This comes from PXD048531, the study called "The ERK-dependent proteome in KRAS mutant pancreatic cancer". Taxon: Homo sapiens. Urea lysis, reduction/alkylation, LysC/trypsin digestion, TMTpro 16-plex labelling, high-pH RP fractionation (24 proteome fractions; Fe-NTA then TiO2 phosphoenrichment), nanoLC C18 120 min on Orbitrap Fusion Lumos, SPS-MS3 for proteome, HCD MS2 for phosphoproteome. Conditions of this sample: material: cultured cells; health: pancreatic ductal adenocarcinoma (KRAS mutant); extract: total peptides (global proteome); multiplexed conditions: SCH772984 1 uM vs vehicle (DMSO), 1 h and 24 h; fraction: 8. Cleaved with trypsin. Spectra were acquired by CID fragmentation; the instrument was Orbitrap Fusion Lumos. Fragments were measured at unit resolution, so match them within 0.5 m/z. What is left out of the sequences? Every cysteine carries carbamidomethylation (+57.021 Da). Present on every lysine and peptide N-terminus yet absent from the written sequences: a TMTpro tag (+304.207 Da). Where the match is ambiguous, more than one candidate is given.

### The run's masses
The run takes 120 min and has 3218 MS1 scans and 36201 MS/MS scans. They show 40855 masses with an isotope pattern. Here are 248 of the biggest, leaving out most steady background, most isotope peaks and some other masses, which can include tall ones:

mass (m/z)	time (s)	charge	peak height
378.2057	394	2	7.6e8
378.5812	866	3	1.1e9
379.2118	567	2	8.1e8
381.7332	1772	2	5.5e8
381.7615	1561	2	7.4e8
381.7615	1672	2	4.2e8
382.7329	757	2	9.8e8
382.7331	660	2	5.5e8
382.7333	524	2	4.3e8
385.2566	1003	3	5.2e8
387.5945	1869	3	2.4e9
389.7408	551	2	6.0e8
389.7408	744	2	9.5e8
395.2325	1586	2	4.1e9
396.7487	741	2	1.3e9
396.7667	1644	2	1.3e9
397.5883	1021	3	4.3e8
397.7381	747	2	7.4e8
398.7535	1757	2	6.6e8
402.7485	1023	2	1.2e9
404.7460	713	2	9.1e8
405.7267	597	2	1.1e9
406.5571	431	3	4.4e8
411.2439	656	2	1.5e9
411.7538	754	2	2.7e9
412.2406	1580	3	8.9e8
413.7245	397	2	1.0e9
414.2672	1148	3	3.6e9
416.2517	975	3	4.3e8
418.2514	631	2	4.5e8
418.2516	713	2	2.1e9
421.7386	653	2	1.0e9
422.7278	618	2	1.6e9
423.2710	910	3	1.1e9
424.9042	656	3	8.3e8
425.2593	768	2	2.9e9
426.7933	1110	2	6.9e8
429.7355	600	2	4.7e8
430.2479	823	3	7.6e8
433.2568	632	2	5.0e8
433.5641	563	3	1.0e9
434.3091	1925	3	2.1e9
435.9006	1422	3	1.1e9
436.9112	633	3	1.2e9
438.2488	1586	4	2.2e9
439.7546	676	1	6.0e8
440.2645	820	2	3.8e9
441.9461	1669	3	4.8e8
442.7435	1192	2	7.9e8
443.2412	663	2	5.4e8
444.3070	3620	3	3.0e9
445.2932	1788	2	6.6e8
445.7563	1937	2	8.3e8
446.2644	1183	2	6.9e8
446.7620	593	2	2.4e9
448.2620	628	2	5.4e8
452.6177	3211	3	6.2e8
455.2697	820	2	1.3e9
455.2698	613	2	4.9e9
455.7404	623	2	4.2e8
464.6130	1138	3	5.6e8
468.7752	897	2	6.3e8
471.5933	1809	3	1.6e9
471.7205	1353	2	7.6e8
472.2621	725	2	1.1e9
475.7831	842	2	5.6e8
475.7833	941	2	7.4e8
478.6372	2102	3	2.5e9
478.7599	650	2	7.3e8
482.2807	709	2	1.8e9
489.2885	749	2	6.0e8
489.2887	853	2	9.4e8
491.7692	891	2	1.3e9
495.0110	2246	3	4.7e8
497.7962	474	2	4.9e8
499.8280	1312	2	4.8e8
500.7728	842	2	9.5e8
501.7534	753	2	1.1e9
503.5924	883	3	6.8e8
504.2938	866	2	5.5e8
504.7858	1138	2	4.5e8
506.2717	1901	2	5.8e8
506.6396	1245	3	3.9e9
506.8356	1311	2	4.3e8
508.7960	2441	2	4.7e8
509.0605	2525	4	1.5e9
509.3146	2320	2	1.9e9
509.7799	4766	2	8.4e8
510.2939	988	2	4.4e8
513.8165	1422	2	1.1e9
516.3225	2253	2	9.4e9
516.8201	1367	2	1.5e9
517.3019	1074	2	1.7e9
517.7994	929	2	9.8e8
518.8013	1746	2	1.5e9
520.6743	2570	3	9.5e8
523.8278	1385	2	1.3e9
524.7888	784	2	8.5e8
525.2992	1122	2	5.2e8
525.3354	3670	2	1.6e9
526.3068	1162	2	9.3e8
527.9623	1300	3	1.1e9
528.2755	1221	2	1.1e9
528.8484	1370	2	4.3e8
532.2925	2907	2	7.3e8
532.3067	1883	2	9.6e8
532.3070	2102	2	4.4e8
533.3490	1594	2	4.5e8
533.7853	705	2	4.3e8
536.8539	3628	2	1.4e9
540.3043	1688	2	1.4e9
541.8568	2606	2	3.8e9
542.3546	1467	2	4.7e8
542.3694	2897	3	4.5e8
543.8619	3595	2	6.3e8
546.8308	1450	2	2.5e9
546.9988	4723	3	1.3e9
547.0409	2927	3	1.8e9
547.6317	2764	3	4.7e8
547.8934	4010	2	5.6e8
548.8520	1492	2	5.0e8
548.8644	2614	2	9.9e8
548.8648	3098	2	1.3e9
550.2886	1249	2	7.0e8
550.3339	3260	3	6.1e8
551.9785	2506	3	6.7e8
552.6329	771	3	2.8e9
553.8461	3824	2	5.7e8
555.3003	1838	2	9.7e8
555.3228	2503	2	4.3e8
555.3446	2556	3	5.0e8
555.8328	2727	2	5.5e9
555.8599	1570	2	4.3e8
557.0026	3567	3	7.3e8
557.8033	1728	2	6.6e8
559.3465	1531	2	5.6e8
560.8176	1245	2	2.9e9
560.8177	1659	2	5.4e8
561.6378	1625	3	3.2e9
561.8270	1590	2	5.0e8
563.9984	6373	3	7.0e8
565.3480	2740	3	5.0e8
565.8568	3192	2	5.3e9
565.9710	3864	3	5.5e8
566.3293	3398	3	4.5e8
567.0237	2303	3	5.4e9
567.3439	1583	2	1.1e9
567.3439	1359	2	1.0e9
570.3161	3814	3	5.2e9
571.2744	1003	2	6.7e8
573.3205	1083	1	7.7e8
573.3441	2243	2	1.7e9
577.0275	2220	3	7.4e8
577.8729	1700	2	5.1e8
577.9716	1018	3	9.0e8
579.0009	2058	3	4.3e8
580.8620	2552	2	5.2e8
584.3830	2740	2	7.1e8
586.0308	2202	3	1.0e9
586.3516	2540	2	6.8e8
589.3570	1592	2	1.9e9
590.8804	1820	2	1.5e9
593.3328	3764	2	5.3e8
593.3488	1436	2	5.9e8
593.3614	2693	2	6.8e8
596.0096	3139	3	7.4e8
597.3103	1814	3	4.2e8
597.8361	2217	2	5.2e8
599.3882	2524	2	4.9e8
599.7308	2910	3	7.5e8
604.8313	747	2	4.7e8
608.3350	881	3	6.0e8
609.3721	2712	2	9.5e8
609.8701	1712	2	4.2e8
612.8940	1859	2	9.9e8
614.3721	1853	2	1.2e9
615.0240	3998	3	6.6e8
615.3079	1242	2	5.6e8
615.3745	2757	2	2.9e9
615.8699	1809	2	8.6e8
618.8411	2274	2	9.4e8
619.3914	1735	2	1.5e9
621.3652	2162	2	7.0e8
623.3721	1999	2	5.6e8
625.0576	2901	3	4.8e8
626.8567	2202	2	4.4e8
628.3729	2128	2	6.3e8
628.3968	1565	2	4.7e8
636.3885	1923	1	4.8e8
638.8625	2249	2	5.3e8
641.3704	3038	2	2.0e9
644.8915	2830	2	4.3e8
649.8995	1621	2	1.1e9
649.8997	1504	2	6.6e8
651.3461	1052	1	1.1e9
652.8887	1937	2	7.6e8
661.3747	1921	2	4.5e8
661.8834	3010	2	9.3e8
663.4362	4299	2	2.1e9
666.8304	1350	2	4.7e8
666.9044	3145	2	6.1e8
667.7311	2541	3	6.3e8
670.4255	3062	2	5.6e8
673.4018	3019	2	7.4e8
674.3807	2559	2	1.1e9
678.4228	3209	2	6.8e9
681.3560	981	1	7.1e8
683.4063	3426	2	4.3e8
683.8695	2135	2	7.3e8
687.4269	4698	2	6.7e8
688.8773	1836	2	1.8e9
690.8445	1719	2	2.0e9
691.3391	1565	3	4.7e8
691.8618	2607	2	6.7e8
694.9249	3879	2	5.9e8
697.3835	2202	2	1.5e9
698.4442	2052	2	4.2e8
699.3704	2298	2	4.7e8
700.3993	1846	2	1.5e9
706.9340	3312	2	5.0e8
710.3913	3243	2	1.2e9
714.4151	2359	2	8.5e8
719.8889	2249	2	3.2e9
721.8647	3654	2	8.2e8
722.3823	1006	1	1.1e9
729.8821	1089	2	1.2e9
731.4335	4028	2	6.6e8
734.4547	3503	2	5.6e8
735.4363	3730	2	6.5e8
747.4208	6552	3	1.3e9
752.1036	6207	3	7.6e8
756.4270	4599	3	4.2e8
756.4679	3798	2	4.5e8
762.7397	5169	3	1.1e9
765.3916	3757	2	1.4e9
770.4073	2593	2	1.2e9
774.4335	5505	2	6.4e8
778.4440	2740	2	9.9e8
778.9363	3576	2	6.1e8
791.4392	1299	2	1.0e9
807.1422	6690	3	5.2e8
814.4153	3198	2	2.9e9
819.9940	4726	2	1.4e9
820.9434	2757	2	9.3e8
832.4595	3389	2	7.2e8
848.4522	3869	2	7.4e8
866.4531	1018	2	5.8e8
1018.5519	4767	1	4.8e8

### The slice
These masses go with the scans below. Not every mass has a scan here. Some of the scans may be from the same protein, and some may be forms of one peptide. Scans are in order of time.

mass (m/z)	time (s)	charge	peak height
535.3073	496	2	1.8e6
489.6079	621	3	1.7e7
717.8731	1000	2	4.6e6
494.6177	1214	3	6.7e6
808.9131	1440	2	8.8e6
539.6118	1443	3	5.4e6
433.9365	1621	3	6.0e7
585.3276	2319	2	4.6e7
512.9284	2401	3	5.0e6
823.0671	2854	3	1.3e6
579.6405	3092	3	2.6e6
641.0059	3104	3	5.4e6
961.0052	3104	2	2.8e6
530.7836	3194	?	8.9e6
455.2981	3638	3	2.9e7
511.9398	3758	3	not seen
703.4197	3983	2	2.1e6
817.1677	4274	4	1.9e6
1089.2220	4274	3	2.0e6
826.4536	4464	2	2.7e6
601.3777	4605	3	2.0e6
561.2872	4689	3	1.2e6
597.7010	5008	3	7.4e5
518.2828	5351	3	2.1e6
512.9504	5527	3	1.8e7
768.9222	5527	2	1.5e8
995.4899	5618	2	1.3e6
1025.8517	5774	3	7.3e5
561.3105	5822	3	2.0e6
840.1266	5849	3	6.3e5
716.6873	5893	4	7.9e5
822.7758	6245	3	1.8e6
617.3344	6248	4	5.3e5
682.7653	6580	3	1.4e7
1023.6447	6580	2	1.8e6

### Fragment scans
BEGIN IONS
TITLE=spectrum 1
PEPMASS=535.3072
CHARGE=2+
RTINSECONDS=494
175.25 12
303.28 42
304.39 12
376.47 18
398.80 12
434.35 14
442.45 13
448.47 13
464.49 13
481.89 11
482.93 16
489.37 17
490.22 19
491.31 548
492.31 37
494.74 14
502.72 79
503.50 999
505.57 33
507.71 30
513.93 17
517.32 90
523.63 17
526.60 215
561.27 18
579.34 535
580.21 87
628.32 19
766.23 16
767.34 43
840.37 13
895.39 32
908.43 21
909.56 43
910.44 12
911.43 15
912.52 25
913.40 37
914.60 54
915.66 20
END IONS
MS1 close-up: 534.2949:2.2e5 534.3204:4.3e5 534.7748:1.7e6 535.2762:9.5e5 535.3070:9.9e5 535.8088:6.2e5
Assignment: ADHPAVR
Conf.: fairly high, 90%
Fragment assignments:
| m/z | ion |
|---|---|
| 579.34 | y5 |
| 491.31 | b2 +AD |
| 895.39 | b6 |
| 526.60 | precursor-H2O^2+ |
| 492.31 | b2 isotope |
| 580.21 | y5 isotope |

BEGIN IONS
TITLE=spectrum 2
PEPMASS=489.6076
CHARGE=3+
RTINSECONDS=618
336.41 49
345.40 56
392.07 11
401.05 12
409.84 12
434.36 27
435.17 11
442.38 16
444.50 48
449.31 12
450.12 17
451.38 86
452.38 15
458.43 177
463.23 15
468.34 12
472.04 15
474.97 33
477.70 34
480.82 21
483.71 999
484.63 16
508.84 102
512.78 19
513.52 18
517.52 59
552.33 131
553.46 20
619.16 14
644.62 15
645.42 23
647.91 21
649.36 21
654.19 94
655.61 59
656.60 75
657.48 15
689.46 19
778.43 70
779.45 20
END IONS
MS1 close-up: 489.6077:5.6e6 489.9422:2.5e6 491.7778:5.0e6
Assignment: ESQEHTK
Conf.: fairly high, 95%
Fragment assignments:
| m/z | ion |
|---|---|
| 451.38 | y1 +K |
| 552.33 | y2 +T |
| 517.52 | y6^2+ |
| 649.36 | b3 +ESQ |
| 778.43 | b4 +E |
| 458.43 | b5^2+ +H |
| 483.71 | precursor-H2O^3+ |
| 452.38 | y1 isotope |
| 553.46 | y2 isotope |
| 779.45 | b4 isotope |

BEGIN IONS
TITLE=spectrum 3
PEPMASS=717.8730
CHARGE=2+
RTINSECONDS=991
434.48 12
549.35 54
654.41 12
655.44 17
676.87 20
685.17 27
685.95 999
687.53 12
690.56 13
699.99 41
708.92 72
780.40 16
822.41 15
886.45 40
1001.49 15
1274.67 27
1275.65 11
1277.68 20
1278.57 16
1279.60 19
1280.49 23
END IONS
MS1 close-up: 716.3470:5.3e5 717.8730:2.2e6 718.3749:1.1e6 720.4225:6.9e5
Assignment: EDSGSGM(+15.99)K
Conf.: fairly high, 85%
Competing matches: ESSGDGM(+15.99)K - very low, 5%
Fragment assignments (best match):
| m/z | ion |
|---|---|
| 655.44 | y3 +GM(+15.99)K |
| 886.45 | y6 +SGS |
| 549.35 | b2 +ED |
| 780.40 | b5 +SGS |
| 708.92 | precursor-H2O^2+ |

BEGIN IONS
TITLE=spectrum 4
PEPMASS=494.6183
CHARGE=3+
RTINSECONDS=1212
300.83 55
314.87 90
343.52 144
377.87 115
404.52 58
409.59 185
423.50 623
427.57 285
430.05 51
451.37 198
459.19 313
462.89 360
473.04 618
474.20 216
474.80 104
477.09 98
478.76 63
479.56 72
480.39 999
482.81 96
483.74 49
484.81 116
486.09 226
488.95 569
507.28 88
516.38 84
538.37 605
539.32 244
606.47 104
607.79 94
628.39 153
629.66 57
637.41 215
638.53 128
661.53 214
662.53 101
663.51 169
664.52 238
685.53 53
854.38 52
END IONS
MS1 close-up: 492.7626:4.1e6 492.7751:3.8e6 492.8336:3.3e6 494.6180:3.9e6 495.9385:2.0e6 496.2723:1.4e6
Assignment: VSHGCVSK
Conf.: high, 99%
Fragment assignments:
| m/z | ion |
|---|---|
| 451.37 | y1 +K |
| 538.37 | y2 +S |
| 637.41 | y3 +V |
| 854.38 | y5 +GC |
| 404.52 | b1 +V |
| 628.39 | b3 +SH |
| 314.87 | b3^2+ |
| 685.53 | b4 +G |
| 343.52 | b4^2+ |
| 423.50 | b5^2+ +C |
| 473.04 | b6^2+ +V |
| 516.38 | b7^2+ +S |
| 507.28 | b7-H2O^2+ |
| 488.95 | precursor-H2O^3+ |
| 539.32 | y2 isotope |

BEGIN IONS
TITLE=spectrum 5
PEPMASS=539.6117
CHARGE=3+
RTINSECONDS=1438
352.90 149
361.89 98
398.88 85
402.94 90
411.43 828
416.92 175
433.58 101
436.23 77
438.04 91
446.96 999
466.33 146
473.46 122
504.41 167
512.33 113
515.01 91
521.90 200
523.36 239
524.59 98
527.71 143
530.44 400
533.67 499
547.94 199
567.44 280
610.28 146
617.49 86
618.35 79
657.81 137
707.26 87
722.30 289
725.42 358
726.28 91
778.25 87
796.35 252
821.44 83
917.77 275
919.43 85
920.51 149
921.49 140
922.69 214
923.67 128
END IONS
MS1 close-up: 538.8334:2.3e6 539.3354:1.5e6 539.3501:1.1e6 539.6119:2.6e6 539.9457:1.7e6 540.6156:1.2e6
Assignment: STTQVADSGYQR
Conf.: high, 99%
Fragment assignments:
| m/z | ion |
|---|---|
| 466.33 | y3 +YQR |
| 523.36 | y4 +G |
| 610.28 | y5 +S |
| 725.42 | y6 +D |
| 796.35 | y7 +A |
| 398.88 | y7^2+ |
| 512.33 | y9^2+ +QV |
| 821.44 | b5 |
| 411.43 | b5^2+ |
| 446.96 | b6^2+ +A |
| 504.41 | b7^2+ +D |
| 547.94 | b8^2+ +S |
| 657.81 | b10^2+ +GY |
| 567.44 | b9-H2O^2+ |
| 722.30 | b4 or b11^2+ |
| 533.67 | precursor-H2O^3+ |
| 726.28 | y6 isotope |

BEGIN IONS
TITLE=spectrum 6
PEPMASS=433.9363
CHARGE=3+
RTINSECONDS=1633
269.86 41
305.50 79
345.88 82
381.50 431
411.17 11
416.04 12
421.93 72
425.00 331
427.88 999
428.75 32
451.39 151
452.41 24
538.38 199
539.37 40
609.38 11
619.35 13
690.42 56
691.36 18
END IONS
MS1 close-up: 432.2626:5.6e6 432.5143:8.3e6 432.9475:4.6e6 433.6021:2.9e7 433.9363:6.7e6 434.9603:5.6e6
Assignment: AMLAASK
Conf.: low, 50%
Competing matches: VTGGAASK isolated at M+1 - low, 45%
Fragment assignments (best match):
| m/z | ion |
|---|---|
| 451.39 | y1 +K |
| 538.38 | y2 +S |
| 269.86 | y2^2+ |
| 609.38 | y3 +A |
| 305.50 | y3^2+ |
| 345.88 | b4^2+ |
| 381.50 | b5^2+ +A |
| 425.00 | b6^2+ +S |
| 427.88 | precursor-H2O^3+ |
| 452.41 | y1 isotope |
| 539.37 | y2 isotope |

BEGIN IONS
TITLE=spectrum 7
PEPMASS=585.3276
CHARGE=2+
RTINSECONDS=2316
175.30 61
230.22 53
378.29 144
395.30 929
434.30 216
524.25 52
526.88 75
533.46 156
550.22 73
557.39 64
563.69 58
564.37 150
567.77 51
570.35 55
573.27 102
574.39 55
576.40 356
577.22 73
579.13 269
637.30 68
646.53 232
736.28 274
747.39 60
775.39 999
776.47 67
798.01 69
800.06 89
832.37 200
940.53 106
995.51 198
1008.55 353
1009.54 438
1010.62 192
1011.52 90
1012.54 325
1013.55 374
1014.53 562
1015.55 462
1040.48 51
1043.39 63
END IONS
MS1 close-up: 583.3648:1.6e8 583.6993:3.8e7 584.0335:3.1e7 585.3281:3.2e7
Assignment: EVIEGYR
Conf.: high, 99%
Fragment assignments:
| m/z | ion |
|---|---|
| 175.30 | y1 +R |
| 395.30 | y3 +GY |
| 524.25 | y4 +E |
| 637.30 | y5 +I |
| 736.28 | y6 +V |
| 434.30 | b1 +E |
| 533.46 | b2 +V |
| 646.53 | b3 +I |
| 775.39 | b4 +E |
| 832.37 | b5 +G |
| 995.51 | b6 +Y |
| 378.29 | y3-NH3 |
| 747.39 | a4 |
| 576.40 | precursor-H2O^2+ |
| 776.47 | b4 isotope |

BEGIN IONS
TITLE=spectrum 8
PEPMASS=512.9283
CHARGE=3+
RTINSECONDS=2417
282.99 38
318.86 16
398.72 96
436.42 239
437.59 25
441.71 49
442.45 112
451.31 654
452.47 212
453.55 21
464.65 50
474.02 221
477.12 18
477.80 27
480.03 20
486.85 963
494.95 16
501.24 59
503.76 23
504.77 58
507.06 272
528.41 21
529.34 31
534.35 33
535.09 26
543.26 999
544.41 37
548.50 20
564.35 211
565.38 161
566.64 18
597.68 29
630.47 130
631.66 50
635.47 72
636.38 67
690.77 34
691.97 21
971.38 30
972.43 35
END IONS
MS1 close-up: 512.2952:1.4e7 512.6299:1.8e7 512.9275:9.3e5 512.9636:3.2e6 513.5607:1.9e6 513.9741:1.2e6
Assignment: HSPNCWYLR
Conf.: medium, 80%
Competing matches: other - very low, 20%
Fragment assignments:
| m/z | ion |
|---|---|
| 451.31 | y3 +YLR |
| 504.77 | y7^2+ |
| 529.34 | b2 +HS |
| 543.26 | b6^2+ |
| 442.45 | b1 or b5-NH3^2+ |
| 507.06 | precursor-H2O^3+ |
| 452.47 | y3 isotope |

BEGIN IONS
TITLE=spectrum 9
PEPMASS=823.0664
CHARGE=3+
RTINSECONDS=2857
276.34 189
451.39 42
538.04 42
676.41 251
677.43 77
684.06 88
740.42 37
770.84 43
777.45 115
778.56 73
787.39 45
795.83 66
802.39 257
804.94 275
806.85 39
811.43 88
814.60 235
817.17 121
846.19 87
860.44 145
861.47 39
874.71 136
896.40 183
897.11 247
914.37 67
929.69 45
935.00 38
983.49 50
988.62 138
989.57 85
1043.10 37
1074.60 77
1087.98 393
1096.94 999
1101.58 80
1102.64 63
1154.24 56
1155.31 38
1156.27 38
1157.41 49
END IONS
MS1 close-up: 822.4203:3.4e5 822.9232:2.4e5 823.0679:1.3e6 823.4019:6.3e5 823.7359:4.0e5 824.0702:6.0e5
Assignment: LQAQDAGIYECHTPSTDTR
Conf.: high, 99%
Fragment assignments:
| m/z | ion |
|---|---|
| 276.34 | y2 +TR |
| 676.41 | y6 |
| 777.45 | y7 +T |
| 914.37 | y8 +H |
| 1074.60 | y9 +C |
| 538.04 | y9^2+ |
| 684.06 | y11^2+ +YE |
| 740.42 | y12^2+ +I |
| 860.44 | b5 |
| 1101.58 | b8 +AGI |
| 846.19 | b12^2+ |
| 1096.94 | b17^2+ |
| 896.40 | b13^2+ or y8-H2O |
| 988.62 | b7 or b15^2+ |
| 1087.98 | b17-H2O^2+ or b17-NH3^2+ |
| 817.17 | precursor-H2O^3+ |
| 677.43 | y6 isotope |
| 778.56 | y7 isotope |
| 861.47 | b5 isotope |
| 1102.64 | b8 isotope |

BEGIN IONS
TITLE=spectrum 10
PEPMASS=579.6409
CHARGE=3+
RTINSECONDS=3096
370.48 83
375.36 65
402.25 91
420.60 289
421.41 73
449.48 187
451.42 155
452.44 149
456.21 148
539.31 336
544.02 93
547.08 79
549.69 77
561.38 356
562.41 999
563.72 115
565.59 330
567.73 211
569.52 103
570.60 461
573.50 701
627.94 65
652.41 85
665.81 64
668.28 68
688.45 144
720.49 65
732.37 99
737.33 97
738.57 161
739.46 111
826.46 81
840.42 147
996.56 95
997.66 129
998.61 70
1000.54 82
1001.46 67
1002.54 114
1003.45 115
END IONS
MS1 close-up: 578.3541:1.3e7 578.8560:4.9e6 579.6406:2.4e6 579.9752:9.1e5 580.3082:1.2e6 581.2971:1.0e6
Assignment: FICDASSLHQVR
Conf.: high, 99%
Fragment assignments:
| m/z | ion |
|---|---|
| 402.25 | y3 +QVR |
| 539.31 | y4 +H |
| 652.41 | y5 +L |
| 370.48 | y6^2+ +S |
| 826.46 | y7 +S |
| 449.48 | y8^2+ +A |
| 565.59 | b2 +FI |
| 840.42 | b4 +CD |
| 668.28 | b9^2+ |
| 732.37 | b10^2+ +Q |

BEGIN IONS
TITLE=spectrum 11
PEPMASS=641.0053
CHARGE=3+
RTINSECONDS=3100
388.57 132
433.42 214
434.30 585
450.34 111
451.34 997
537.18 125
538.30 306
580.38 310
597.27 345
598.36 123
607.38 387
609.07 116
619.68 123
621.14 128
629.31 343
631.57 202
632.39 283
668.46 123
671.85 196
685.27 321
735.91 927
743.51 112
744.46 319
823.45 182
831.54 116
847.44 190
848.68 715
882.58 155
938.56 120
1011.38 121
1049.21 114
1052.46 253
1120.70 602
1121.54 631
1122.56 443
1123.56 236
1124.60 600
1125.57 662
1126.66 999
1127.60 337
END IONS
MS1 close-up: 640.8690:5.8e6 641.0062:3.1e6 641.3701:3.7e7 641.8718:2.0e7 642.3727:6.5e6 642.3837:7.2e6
Assignment: YEITAEDSQEK
Conf.: high, 99%
Fragment assignments:
| m/z | ion |
|---|---|
| 451.34 | y1 +K |
| 580.38 | y2 +E |
| 597.27 | b2 +YE |
| 882.58 | b5 +ITA |
| 1011.38 | b6 +E |
| 1126.66 | b7 +D |
| 607.38 | b8^2+ +S |
| 735.91 | b10^2+ +QE |
| 598.36 | b2 isotope |
| 1127.60 | b7 isotope |

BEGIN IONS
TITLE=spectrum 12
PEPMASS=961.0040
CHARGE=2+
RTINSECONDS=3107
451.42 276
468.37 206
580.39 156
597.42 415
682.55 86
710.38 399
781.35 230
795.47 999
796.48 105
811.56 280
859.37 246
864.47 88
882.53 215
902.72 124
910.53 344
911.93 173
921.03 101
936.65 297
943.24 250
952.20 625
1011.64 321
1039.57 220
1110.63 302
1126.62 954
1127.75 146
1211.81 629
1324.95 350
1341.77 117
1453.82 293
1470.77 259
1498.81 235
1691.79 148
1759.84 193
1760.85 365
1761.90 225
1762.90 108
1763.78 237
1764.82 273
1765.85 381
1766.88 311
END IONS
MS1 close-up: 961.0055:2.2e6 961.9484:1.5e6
The same neutral mass as scan 11, at another charge and at about the same time. Shared peaks include scan 11's b2, b5, b6, b7, y1 and y2.
Assignment: YEITAEDSQEK
Conf.: high, 99%
Fragment assignments:
| m/z | ion |
|---|---|
| 451.42 | y1 +K |
| 580.39 | y2 +E |
| 795.47 | y4 +SQ |
| 910.53 | y5 +D |
| 1039.57 | y6 +E |
| 1110.63 | y7 +A |
| 1211.81 | y8 +T |
| 1324.95 | y9 +I |
| 1453.82 | y10 +E |
| 468.37 | b1 +Y |
| 597.42 | b2 +E |
| 710.38 | b3 +I |
| 811.56 | b4 +T |
| 882.53 | b5 +A |
| 1011.64 | b6 +E |
| 1126.62 | b7 +D |
| 1341.77 | b9 +SQ |
| 1470.77 | b10 +E |
| 864.47 | b5-H2O |
| 682.55 | a3 |
| 952.20 | precursor-H2O^2+ |
| 796.48 | y4 isotope |
| 1127.75 | b7 isotope |

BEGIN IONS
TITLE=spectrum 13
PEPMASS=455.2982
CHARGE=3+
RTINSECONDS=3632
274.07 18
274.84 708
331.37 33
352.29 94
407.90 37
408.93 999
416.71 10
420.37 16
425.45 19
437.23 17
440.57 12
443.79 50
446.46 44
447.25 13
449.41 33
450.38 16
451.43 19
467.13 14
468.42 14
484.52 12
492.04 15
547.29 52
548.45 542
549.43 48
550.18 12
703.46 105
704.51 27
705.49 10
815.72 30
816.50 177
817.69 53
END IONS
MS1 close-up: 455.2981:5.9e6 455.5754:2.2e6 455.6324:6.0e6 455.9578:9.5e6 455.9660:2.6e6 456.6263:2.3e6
Assignment: AVEVLPK
Conf.: very low, 35%
Competing matches: GEVIIPK - very low, 20%; other - low, 45%
Fragment assignments (best match):
| m/z | ion |
|---|---|
| 548.45 | y2 +PK |
| 274.84 | y2^2+ |
| 331.37 | y3^2+ +L |
| 703.46 | b4 |
| 352.29 | b4^2+ |
| 816.50 | b5 +L |
| 408.93 | b5^2+ |
| 449.41 | precursor-H2O^3+ |
| 549.43 | y2 isotope |
| 704.51 | b4 isotope |
| 817.69 | b5 isotope |

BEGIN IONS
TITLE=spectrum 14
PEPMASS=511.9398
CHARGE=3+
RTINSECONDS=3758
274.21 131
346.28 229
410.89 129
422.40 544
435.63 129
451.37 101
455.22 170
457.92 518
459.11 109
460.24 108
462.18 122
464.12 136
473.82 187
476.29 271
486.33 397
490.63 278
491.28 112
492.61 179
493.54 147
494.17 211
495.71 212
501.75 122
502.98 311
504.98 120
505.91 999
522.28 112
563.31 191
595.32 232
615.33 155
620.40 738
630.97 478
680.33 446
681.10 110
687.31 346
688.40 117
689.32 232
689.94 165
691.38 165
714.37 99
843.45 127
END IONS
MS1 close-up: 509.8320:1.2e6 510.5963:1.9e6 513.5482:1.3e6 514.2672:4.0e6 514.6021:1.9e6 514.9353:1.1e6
Assignment: YFVEAGAM(+15.99)AVR
Conf.: high, 99%
Fragment assignments:
| m/z | ion |
|---|---|
| 274.21 | y2 +VR |
| 563.31 | y5 +AM(+15.99)A |
| 620.40 | y6 +G |
| 691.38 | y7 +A |
| 346.28 | y7^2+ |
| 410.89 | y8^2+ +E |
| 615.33 | b2 +YF |
| 714.37 | b3 +V |
| 843.45 | b4 +E |
| 422.40 | b4^2+ |
| 457.92 | b5^2+ +A |
| 486.33 | b6^2+ +G |
| 522.28 | b7^2+ +A |
| 595.32 | b8^2+ +M(+15.99) |
| 630.97 | b9^2+ +A |
| 680.33 | b10^2+ +V |
| 505.91 | precursor-H2O^3+ |

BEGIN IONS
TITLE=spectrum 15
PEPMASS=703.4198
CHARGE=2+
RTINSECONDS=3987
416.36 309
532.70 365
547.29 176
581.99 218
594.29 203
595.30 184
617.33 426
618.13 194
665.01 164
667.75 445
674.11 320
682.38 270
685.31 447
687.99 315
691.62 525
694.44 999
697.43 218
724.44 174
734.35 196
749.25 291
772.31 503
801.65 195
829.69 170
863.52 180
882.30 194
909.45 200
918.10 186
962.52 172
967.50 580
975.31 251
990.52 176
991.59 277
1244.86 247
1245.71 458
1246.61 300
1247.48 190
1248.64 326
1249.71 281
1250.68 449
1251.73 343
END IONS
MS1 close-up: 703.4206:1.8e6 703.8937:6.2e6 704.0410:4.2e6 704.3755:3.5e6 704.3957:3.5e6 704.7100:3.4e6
Assignment: STLQEVVGIR
Conf.: very low, 30%
Competing matches: other - medium, 70%
Fragment assignments:
| m/z | ion |
|---|---|
| 734.35 | b4 |
| 863.52 | b5 +E |
| 962.52 | b6 +V |
| 694.44 | precursor-H2O^2+ |

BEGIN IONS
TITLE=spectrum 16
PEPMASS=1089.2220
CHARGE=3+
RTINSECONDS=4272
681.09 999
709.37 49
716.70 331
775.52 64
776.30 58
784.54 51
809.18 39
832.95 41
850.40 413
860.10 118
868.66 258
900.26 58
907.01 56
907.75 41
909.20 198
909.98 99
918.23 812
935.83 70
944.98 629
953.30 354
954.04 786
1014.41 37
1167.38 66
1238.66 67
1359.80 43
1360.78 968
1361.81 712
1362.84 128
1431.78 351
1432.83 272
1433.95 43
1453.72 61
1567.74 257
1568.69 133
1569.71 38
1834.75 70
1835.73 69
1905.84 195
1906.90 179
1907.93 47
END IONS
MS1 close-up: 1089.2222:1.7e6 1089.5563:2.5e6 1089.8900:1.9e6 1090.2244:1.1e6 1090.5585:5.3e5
Assignment: EGQESSSSAANTNPAVAPPCVVVEEK
Conf.: fairly high, 90%
Fragment assignments:
| m/z | ion |
|---|---|
| 709.37 | y3 +EEK |
| 1360.78 | y9 |
| 681.09 | y9^2+ |
| 1431.78 | y10 +A |
| 716.70 | y10^2+ |
| 850.40 | y13^2+ +PAV |
| 907.01 | y14^2+ +N |
| 1014.41 | y16^2+ +NT |
| 1167.38 | b9 |
| 1238.66 | b10 +A |
| 1453.72 | b12 +NT |
| 1567.74 | b13 +N |
| 784.54 | b13^2+ |
| 832.95 | b14^2+ +P |
| 868.66 | b15^2+ +A |
| 1834.75 | b16 +V |
| 918.23 | b16^2+ |
| 1905.84 | b17 +A |
| 953.30 | b17^2+ |
| 775.52 | b13-H2O^2+ |
| 909.20 | b16-H2O^2+ |
| 1361.81 | y9 isotope |
| 1432.83 | y10 isotope |
| 1568.69 | b13 isotope |
| 1835.73 | b16 isotope |
| 1906.90 | b17 isotope |

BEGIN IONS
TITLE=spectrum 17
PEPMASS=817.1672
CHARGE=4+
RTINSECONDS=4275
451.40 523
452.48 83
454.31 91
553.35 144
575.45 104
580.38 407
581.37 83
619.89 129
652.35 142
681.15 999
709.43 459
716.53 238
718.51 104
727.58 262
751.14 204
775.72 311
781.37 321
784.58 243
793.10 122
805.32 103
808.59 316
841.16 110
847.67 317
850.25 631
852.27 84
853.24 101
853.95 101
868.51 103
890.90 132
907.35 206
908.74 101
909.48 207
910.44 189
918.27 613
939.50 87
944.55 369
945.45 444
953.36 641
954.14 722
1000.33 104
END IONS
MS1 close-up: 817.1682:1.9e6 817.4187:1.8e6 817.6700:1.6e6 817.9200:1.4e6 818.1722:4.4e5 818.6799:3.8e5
Same neutral mass as scan 16, at another charge and at about the same time. Shared peaks include scan 16's b13^2+, b15^2+, b16^2+, b17^2+, y3, y9^2+, y10^2+ and y13^2+.
Assignment: EGQESSSSAANTNPAVAPPCVVVEEK
Conf.: fairly high, 90%
Fragment assignments:
| m/z | ion |
|---|---|
| 451.40 | y1 +K |
| 580.38 | y2 +E |
| 709.43 | y3 +E |
| 808.59 | y4 +V |
| 454.31 | y5^2+ +V |
| 681.15 | y9^2+ |
| 716.53 | y10^2+ +A |
| 850.25 | y13^2+ +PAV |
| 784.58 | b13^2+ |
| 868.51 | b15^2+ +PA |
| 918.27 | b16^2+ +V |
| 953.36 | b17^2+ +A |
| 944.55 | b17-H2O^2+ |
| 907.35 | y14^2+ or y5 |
| 452.48 | y1 isotope |
| 581.37 | y2 isotope |

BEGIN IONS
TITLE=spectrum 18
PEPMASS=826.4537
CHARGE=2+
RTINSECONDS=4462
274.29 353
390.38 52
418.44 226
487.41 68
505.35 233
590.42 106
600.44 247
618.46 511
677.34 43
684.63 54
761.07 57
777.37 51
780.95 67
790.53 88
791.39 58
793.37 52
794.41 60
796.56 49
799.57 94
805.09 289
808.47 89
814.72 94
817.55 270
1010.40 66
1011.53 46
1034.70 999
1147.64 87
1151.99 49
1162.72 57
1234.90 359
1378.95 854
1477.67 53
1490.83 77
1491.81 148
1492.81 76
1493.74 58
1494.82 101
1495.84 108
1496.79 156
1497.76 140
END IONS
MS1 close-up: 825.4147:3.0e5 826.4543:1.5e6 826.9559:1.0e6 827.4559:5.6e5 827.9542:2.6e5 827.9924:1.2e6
Assignment: LSIPCSSITDVR
Conf.: high, 99%
Fragment assignments:
| m/z | ion |
|---|---|
| 274.29 | y2 +VR |
| 777.37 | y7 |
| 1034.70 | y9 +PC |
| 1147.64 | y10 +I |
| 1234.90 | y11 +S |
| 418.44 | b1 +L |
| 505.35 | b2 +S |
| 618.46 | b3 +I |
| 1162.72 | b8 |
| 1378.95 | b10 +TD |
| 1477.67 | b11 +V |
| 487.41 | b2-H2O |
| 600.44 | b3-H2O |
| 390.38 | a1 |
| 590.42 | a3 |
| 817.55 | precursor-H2O^2+ |

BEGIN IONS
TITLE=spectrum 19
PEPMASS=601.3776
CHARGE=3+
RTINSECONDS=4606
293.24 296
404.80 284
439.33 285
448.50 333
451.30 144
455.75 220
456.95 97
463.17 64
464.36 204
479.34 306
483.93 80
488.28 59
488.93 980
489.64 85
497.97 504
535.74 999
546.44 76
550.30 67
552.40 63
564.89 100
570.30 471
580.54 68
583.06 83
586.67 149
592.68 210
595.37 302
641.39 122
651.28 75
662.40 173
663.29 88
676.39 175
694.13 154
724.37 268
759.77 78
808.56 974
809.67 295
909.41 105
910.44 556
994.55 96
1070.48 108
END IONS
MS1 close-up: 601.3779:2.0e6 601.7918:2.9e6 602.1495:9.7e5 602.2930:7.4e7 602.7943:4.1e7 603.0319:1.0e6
Assignment: VLPGHSVPLFK
Conf.: very low, 25%
Competing matches: other - medium, 75%
Fragment assignments:
| m/z | ion |
|---|---|
| 451.30 | y1 +K |
| 448.50 | b6^2+ |
| 546.44 | b8^2+ +VP |
| 676.39 | b10^2+ +LF |
| 580.54 | y2-H2O |
| 439.33 | b6-H2O^2+ |
| 404.80 | b5^2+ or y4^2+ |
| 488.93 | b7-H2O^2+ or y6-H2O^2+ |
| 497.97 | y6^2+ or b7^2+ |
| 808.56 | y4 or b5 |
| 994.55 | b7 or y6 |

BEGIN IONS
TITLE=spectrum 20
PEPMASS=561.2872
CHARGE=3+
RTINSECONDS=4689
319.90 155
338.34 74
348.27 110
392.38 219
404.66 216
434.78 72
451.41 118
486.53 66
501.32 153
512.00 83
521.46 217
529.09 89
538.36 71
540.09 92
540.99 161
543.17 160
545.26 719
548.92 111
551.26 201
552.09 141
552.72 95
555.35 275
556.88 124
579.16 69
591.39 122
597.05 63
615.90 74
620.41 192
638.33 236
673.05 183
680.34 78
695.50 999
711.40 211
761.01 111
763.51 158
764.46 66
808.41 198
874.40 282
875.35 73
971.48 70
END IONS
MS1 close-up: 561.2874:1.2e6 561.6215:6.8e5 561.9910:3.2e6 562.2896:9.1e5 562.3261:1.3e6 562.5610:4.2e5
Assignment: VFCYLGHYYR
Conf.: high, 99%
Fragment assignments:
| m/z | ion |
|---|---|
| 338.34 | y2 +YR |
| 501.32 | y3 +Y |
| 638.33 | y4 +H |
| 319.90 | y4^2+ |
| 695.50 | y5 +G |
| 348.27 | y5^2+ |
| 808.41 | y6 +L |
| 404.66 | y6^2+ |
| 971.48 | y7 +Y |
| 486.53 | y7^2+ |
| 551.26 | b2 +VF |
| 711.40 | b3 +C |
| 874.40 | b4 +Y |
| 591.39 | b7^2+ +LGH |
| 673.05 | b8^2+ +Y |
| 620.41 | y4-H2O |
| 555.35 | precursor-H2O^3+ |
| 875.35 | b4 isotope |

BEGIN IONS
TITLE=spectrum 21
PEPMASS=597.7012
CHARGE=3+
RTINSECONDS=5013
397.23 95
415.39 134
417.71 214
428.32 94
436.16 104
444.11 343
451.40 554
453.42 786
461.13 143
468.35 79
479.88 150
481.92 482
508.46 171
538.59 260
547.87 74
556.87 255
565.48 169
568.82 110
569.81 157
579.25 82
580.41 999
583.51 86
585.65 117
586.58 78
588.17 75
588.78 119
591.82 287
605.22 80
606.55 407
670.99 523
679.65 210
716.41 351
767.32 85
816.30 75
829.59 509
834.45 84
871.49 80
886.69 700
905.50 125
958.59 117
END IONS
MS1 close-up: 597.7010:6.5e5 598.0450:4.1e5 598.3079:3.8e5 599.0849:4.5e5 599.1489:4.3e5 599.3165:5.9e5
Assignment: AALGVLGPEVEK
Conf.: high, 99%
Fragment assignments:
| m/z | ion |
|---|---|
| 451.40 | y1 +K |
| 580.41 | y2 +E |
| 679.65 | y3 +V |
| 905.50 | y5 +PE |
| 453.42 | y5^2+ |
| 481.92 | y6^2+ +G |
| 538.59 | y7^2+ +L |
| 588.17 | y8^2+ +V |
| 716.41 | b5 |
| 829.59 | b6 +L |
| 415.39 | b6^2+ |
| 886.69 | b7 +G |
| 444.11 | b7^2+ |
| 556.87 | b9^2+ +PE |
| 606.55 | b10^2+ +V |
| 670.99 | b11^2+ +E |
| 547.87 | b9-H2O^2+ |
| 591.82 | precursor-H2O^3+ |

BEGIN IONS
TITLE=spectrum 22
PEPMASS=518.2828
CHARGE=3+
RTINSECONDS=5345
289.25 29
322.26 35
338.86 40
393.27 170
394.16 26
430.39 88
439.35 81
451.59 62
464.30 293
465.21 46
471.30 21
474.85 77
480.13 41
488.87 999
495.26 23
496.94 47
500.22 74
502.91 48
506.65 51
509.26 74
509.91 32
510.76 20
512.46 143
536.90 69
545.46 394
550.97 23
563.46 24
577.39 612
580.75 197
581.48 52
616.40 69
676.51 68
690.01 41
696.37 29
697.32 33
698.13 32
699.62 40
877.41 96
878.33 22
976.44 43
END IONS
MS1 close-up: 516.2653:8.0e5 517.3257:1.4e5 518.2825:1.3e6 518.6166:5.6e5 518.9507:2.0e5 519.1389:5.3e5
Assignment: EELSNVLAAM(+15.99)R
Conf.: high, 99%
Fragment assignments:
| m/z | ion |
|---|---|
| 322.26 | y2 +M(+15.99)R |
| 393.27 | y3 +A |
| 464.30 | y4 +A |
| 577.39 | y5 +L |
| 289.25 | y5^2+ |
| 563.46 | b2 +EE |
| 488.87 | b6^2+ |
| 545.46 | b7^2+ +L |
| 580.75 | b8^2+ +A |
| 616.40 | b9^2+ +A |
| 690.01 | b10^2+ +M(+15.99) |
| 430.39 | b5-H2O^2+ or y8-H2O^2+ |
| 439.35 | y8^2+ or b5^2+ |
| 877.41 | y8 or b5 |
| 512.46 | precursor-H2O^3+ |
| 394.16 | y3 isotope |
| 465.21 | y4 isotope |

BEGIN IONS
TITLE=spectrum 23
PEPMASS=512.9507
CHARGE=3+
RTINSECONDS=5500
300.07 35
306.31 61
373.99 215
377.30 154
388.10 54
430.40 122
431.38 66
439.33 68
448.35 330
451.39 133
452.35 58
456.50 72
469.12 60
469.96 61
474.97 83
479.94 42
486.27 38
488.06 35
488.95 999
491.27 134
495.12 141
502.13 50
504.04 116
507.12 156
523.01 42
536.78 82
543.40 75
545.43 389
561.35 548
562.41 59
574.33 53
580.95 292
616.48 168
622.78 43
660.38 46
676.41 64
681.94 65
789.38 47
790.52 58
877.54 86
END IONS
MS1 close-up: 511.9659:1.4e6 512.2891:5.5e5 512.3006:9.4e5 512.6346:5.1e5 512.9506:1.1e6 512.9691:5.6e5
Relative to scan 22, this peptide measures about 16.00 Da lighter. The peaks in common include scan 22's b6^2+, b7^2+, b8^2+ and b9^2+. Moved by the same mass, divided by the ion's charge: that scan's b10^2+ to 681.94, y2 to 306.31, y3 to 377.30, y4 to 448.35, y5 to 561.35.
Assignment: EELSNVLAAMR
Conf.: high, 99%
Fragment assignments:
| m/z | ion |
|---|---|
| 306.31 | y2 +MR |
| 377.30 | y3 +A |
| 448.35 | y4 +A |
| 561.35 | y5 +L |
| 660.38 | y6 +V |
| 488.06 | y9^2+ +LSN |
| 676.41 | b3 +EEL |
| 877.54 | b5 +SN |
| 439.33 | b5^2+ |
| 488.95 | b6^2+ +V |
| 545.43 | b7^2+ +L |
| 580.95 | b8^2+ +A |
| 616.48 | b9^2+ +A |
| 681.94 | b10^2+ +M |
| 430.40 | b5-H2O^2+ or y4-H2O |
| 507.12 | precursor-H2O^3+ |
| 562.41 | y5 isotope |

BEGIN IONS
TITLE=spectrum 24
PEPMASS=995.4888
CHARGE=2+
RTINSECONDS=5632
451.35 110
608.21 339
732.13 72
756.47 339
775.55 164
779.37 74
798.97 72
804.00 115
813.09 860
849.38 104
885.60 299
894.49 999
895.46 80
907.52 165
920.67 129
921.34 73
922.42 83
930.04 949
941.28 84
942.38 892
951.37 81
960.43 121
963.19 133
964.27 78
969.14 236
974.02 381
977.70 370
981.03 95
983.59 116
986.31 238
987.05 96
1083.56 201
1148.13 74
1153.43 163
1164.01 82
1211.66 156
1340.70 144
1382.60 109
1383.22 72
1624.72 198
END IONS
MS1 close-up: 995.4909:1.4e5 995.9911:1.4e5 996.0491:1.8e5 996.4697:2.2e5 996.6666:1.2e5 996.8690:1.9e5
Assignment: DTSPGSAYQEGGGLYAL
Conf.: fairly high, 90%
Fragment assignments:
| m/z | ion |
|---|---|
| 779.37 | y8 |
| 907.52 | y9 +Q |
| 1382.60 | y14 |
| 608.21 | b3 +DTS |
| 849.38 | b6 +PGS |
| 920.67 | b7 +A |
| 1083.56 | b8 +Y |
| 1211.66 | b9 +Q |
| 1340.70 | b10 +E |
| 1624.72 | b14 |
| 986.31 | precursor-H2O^2+ |

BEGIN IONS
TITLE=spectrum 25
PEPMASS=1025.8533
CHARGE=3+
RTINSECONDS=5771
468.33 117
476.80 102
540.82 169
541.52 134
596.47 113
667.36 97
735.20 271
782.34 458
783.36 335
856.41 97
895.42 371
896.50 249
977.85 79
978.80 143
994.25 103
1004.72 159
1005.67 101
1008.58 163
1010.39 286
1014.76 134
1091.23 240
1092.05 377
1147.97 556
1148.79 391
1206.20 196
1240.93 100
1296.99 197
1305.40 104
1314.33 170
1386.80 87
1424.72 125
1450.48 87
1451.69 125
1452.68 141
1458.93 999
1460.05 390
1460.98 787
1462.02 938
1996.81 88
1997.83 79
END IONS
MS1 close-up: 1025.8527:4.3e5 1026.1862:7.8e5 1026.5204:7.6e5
Assignment: YQADIPEMLLEGESDEREQSK
Conf.: fairly high, 90%
Fragment assignments:
| m/z | ion |
|---|---|
| 540.82 | y6^2+ |
| 735.20 | y10^2+ |
| 856.41 | y12^2+ +LE |
| 977.85 | y14^2+ +ML |
| 1091.23 | y16^2+ +PE |
| 1147.97 | y17^2+ +I |
| 1240.93 | y19^2+ +AD |
| 468.33 | b1 +Y |
| 596.47 | b2 +Q |
| 667.36 | b3 +A |
| 782.34 | b4 +D |
| 895.42 | b5 +I |
| 1451.69 | y10-NH3 |
| 896.50 | b5 isotope |
| 1452.68 | y10-NH3 isotope |

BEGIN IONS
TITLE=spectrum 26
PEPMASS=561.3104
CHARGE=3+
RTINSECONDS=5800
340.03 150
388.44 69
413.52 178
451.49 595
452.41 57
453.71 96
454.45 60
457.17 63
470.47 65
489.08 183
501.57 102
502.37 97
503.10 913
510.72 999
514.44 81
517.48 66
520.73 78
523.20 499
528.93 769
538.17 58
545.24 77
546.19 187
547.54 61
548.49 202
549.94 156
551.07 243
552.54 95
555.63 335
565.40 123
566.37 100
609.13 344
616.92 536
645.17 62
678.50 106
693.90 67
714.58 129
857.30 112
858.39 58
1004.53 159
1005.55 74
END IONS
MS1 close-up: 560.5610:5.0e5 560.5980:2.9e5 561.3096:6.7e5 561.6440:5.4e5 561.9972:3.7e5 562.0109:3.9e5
Assignment: no peptide assigned

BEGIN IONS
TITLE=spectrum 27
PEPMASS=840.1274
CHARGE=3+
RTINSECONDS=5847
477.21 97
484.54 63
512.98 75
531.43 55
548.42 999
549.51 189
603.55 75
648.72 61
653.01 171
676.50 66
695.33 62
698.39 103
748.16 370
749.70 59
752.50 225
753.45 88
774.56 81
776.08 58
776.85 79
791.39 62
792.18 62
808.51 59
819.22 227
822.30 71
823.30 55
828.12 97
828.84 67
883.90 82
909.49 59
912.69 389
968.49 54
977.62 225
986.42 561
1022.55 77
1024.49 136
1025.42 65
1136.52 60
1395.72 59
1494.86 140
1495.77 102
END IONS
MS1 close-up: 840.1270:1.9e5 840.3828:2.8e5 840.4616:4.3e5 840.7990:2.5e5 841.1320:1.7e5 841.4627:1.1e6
Assignment: LISGYALNCVVGSQGM(+15.99)PK
Conf.: high, 99%
Fragment assignments:
| m/z | ion |
|---|---|
| 548.42 | y2 +PK |
| 695.33 | y3 +M(+15.99) |
| 752.50 | y4 +G |
| 484.54 | y6^2+ +SQ |
| 1024.49 | y7 +G |
| 512.98 | y7^2+ |
| 531.43 | b2 +LI |
| 909.49 | b6 |
| 1022.55 | b7 +L |
| 1395.72 | b10 +NCV |
| 698.39 | b10^2+ |
| 1494.86 | b11 +V |
| 748.16 | b11^2+ |
| 883.90 | b14^2+ +GSQ |
| 912.69 | b15^2+ +G |
| 986.42 | b16^2+ +M(+15.99) |
| 549.51 | y2 isotope |
| 753.45 | y4 isotope |
| 1025.42 | y7 isotope |
| 1495.77 | b11 isotope |

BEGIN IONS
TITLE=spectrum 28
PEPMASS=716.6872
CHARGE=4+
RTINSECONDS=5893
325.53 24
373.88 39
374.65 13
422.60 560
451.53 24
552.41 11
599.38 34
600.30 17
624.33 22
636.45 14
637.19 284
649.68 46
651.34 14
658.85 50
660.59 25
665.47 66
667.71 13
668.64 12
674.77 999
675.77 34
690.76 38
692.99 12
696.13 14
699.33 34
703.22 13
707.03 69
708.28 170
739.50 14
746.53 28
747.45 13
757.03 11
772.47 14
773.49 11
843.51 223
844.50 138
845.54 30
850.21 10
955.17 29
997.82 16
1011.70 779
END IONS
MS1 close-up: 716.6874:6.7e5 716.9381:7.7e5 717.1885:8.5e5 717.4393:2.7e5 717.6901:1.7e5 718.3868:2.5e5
Assignment: KADVIPVHYYLIPPPTK
Conf.: fairly high, 90%
Fragment assignments:
| m/z | ion |
|---|---|
| 451.53 | y1 +K |
| 649.68 | y3 +PT |
| 325.53 | y3^2+ |
| 746.53 | y4 +P |
| 373.88 | y4^2+ |
| 843.51 | y5 +P |
| 422.60 | y5^2+ |
| 637.19 | b11^3+ |
| 674.77 | b12^3+ +I |
| 707.03 | b13^3+ +P |
| 747.45 | y4 isotope |
| 844.50 | y5 isotope |

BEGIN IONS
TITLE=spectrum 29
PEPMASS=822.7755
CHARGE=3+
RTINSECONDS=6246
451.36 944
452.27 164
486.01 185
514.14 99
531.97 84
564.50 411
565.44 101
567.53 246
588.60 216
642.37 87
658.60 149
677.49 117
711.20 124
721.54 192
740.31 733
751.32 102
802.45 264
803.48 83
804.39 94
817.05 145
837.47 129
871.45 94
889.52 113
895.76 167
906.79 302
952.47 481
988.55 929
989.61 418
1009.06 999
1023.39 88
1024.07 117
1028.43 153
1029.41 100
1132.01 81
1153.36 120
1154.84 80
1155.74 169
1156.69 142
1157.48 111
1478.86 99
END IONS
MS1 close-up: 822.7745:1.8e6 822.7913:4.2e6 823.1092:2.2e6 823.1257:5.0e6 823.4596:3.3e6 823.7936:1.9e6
Assignment: DISAIEEAMSASLQQHK
Conf.: fairly high, 90%
Fragment assignments:
| m/z | ion |
|---|---|
| 451.36 | y1 +K |
| 588.60 | y2 +H |
| 1024.07 | y16^2+ |
| 804.39 | b5 |
| 531.97 | b7^2+ +EE |
| 567.53 | b8^2+ +A |
| 658.60 | y9-H2O^2+ |
| 817.05 | precursor-H2O^3+ |
| 452.27 | y1 isotope |

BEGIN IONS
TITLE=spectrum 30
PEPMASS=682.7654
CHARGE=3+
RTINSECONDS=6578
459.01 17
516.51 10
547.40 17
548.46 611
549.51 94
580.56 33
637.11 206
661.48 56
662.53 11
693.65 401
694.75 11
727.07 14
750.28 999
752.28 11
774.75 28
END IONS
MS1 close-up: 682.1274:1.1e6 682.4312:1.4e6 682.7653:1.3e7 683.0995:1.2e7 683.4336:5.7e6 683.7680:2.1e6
Assignment: GSLQILDQLLLPK
Conf.: fairly high, 90%
Fragment assignments:
| m/z | ion |
|---|---|
| 548.46 | y2 +PK |
| 661.48 | y3 +L |
| 774.75 | y4 +L |
| 580.56 | b8^2+ |
| 637.11 | b9^2+ +L |
| 693.65 | b10^2+ +L |
| 750.28 | b11^2+ +L |
| 549.51 | y2 isotope |
| 662.53 | y3 isotope |

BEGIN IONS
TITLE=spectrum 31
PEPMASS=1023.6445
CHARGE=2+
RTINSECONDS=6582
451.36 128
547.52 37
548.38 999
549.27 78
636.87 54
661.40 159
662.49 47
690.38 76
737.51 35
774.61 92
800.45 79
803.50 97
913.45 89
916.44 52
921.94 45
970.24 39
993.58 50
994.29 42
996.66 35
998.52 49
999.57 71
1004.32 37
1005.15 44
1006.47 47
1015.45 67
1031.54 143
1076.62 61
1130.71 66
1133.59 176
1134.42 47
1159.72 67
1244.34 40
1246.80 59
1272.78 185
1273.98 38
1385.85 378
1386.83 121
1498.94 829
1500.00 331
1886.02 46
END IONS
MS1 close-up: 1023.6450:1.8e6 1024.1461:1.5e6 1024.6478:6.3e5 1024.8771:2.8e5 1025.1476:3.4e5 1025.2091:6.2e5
Same neutral mass as scan 30, at another charge and at about the same time. Shared peaks include scan 30's y2, y3 and y4.
Assignment: GSLQILDQLLLPK
Conf.: high, 99%
Fragment assignments:
| m/z | ion |
|---|---|
| 451.36 | y1 +K |
| 548.38 | y2 +P |
| 661.40 | y3 +L |
| 774.61 | y4 +L |
| 1130.71 | y7 +DQL |
| 690.38 | b4 |
| 803.50 | b5 +I |
| 916.44 | b6 +L |
| 1031.54 | b7 +D |
| 1159.72 | b8 +Q |
| 1272.78 | b9 +L |
| 1385.85 | b10 +L |
| 1498.94 | b11 +L |
| 549.27 | y2 isotope |
| 1386.83 | b10 isotope |
| 1500.00 | b11 isotope |

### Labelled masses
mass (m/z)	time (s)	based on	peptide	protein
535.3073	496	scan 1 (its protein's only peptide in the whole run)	ADHPAVR	CGGBP1 (rests on one peptide)
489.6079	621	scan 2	ESQEHTK	PHAX
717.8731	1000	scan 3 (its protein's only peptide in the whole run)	EDSGSGM(+15.99)K	EIF2B4 (rests on one peptide)
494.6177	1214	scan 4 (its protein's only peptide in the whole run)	VSHGCVSK	PAX1 (or a close relative) (rests on one peptide)
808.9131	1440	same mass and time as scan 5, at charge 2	STTQVADSGYQR	EXOC4
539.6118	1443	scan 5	STTQVADSGYQR	EXOC4
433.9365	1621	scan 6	AMLAASK (only a guess)	SFSWAP, if the peptide is right
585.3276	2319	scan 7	EVIEGYR	GLUD2 (or a close relative)
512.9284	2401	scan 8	HSPNCWYLR (uncertain)	MRPS27, if the peptide is right
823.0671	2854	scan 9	LQAQDAGIYECHTPSTDTR	IGSF8
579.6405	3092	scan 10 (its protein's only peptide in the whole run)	FICDASSLHQVR	TACO1 (rests on one peptide)
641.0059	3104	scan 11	YEITAEDSQEK	PHAX
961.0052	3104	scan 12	YEITAEDSQEK	PHAX
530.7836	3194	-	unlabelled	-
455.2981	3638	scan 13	AVEVLPK (only a guess)	GSN, if the peptide is right
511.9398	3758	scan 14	YFVEAGAM(+15.99)AVR	TCP1
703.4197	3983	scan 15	STLQEVVGIR (only a guess)	IGSF8, if the peptide is right
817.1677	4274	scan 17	EGQESSSSAANTNPAVAPPCVVVEEK	SFSWAP
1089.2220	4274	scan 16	EGQESSSSAANTNPAVAPPCVVVEEK	SFSWAP
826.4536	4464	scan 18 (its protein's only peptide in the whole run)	LSIPCSSITDVR	SH2B1 (rests on one peptide)
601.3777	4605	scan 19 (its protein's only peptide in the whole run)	VLPGHSVPLFK (only a guess)	TOPBP1, if the peptide is right (rests on one peptide)
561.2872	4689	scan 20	VFCYLGHYYR	SKIC3
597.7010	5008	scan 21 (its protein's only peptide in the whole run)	AALGVLGPEVEK	MAP3K6 (rests on one peptide)
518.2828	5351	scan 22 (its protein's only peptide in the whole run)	EELSNVLAAM(+15.99)R	RPL36 (rests on one peptide)
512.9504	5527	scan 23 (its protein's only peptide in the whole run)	EELSNVLAAMR	RPL36 (rests on one peptide)
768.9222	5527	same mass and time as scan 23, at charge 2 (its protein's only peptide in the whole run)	EELSNVLAAMR	RPL36 (rests on one peptide)
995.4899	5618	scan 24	DTSPGSAYQEGGGLYAL	PSMD1
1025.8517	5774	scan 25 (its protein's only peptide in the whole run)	YQADIPEMLLEGESDEREQSK	MTA3 (rests on one peptide)
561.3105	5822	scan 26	unlabelled	-
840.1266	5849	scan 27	LISGYALNCVVGSQGM(+15.99)PK	TCP1
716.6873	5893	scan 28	KADVIPVHYYLIPPPTK	TPP2
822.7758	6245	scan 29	DISAIEEAMSASLQQHK	EXOC4
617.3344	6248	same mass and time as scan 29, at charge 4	DISAIEEAMSASLQQHK	EXOC4
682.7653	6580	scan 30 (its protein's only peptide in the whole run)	GSLQILDQLLLPK	MRI1 (rests on one peptide)
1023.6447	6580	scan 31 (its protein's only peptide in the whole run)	GSLQILDQLLLPK	MRI1 (rests on one peptide)

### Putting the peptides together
- Scans 2, 11 and 12: 2 peptides of Phosphorylated adapter RNA export protein (PHAX, Q9H814). These scans cover residues 163-169 and 219-229 of its 394 residues.
- Scans 5 and 29: 2 peptides of Exocyst complex component 4 (EXOC4, Q96A65). These scans cover residues 314-325 and 820-836 of its 974 residues.
- Scans 14 and 27: 2 peptides of T-complex protein 1 subunit alpha (TCP1, P17987). These scans cover residues 210-227 and 299-309 of its 556 residues.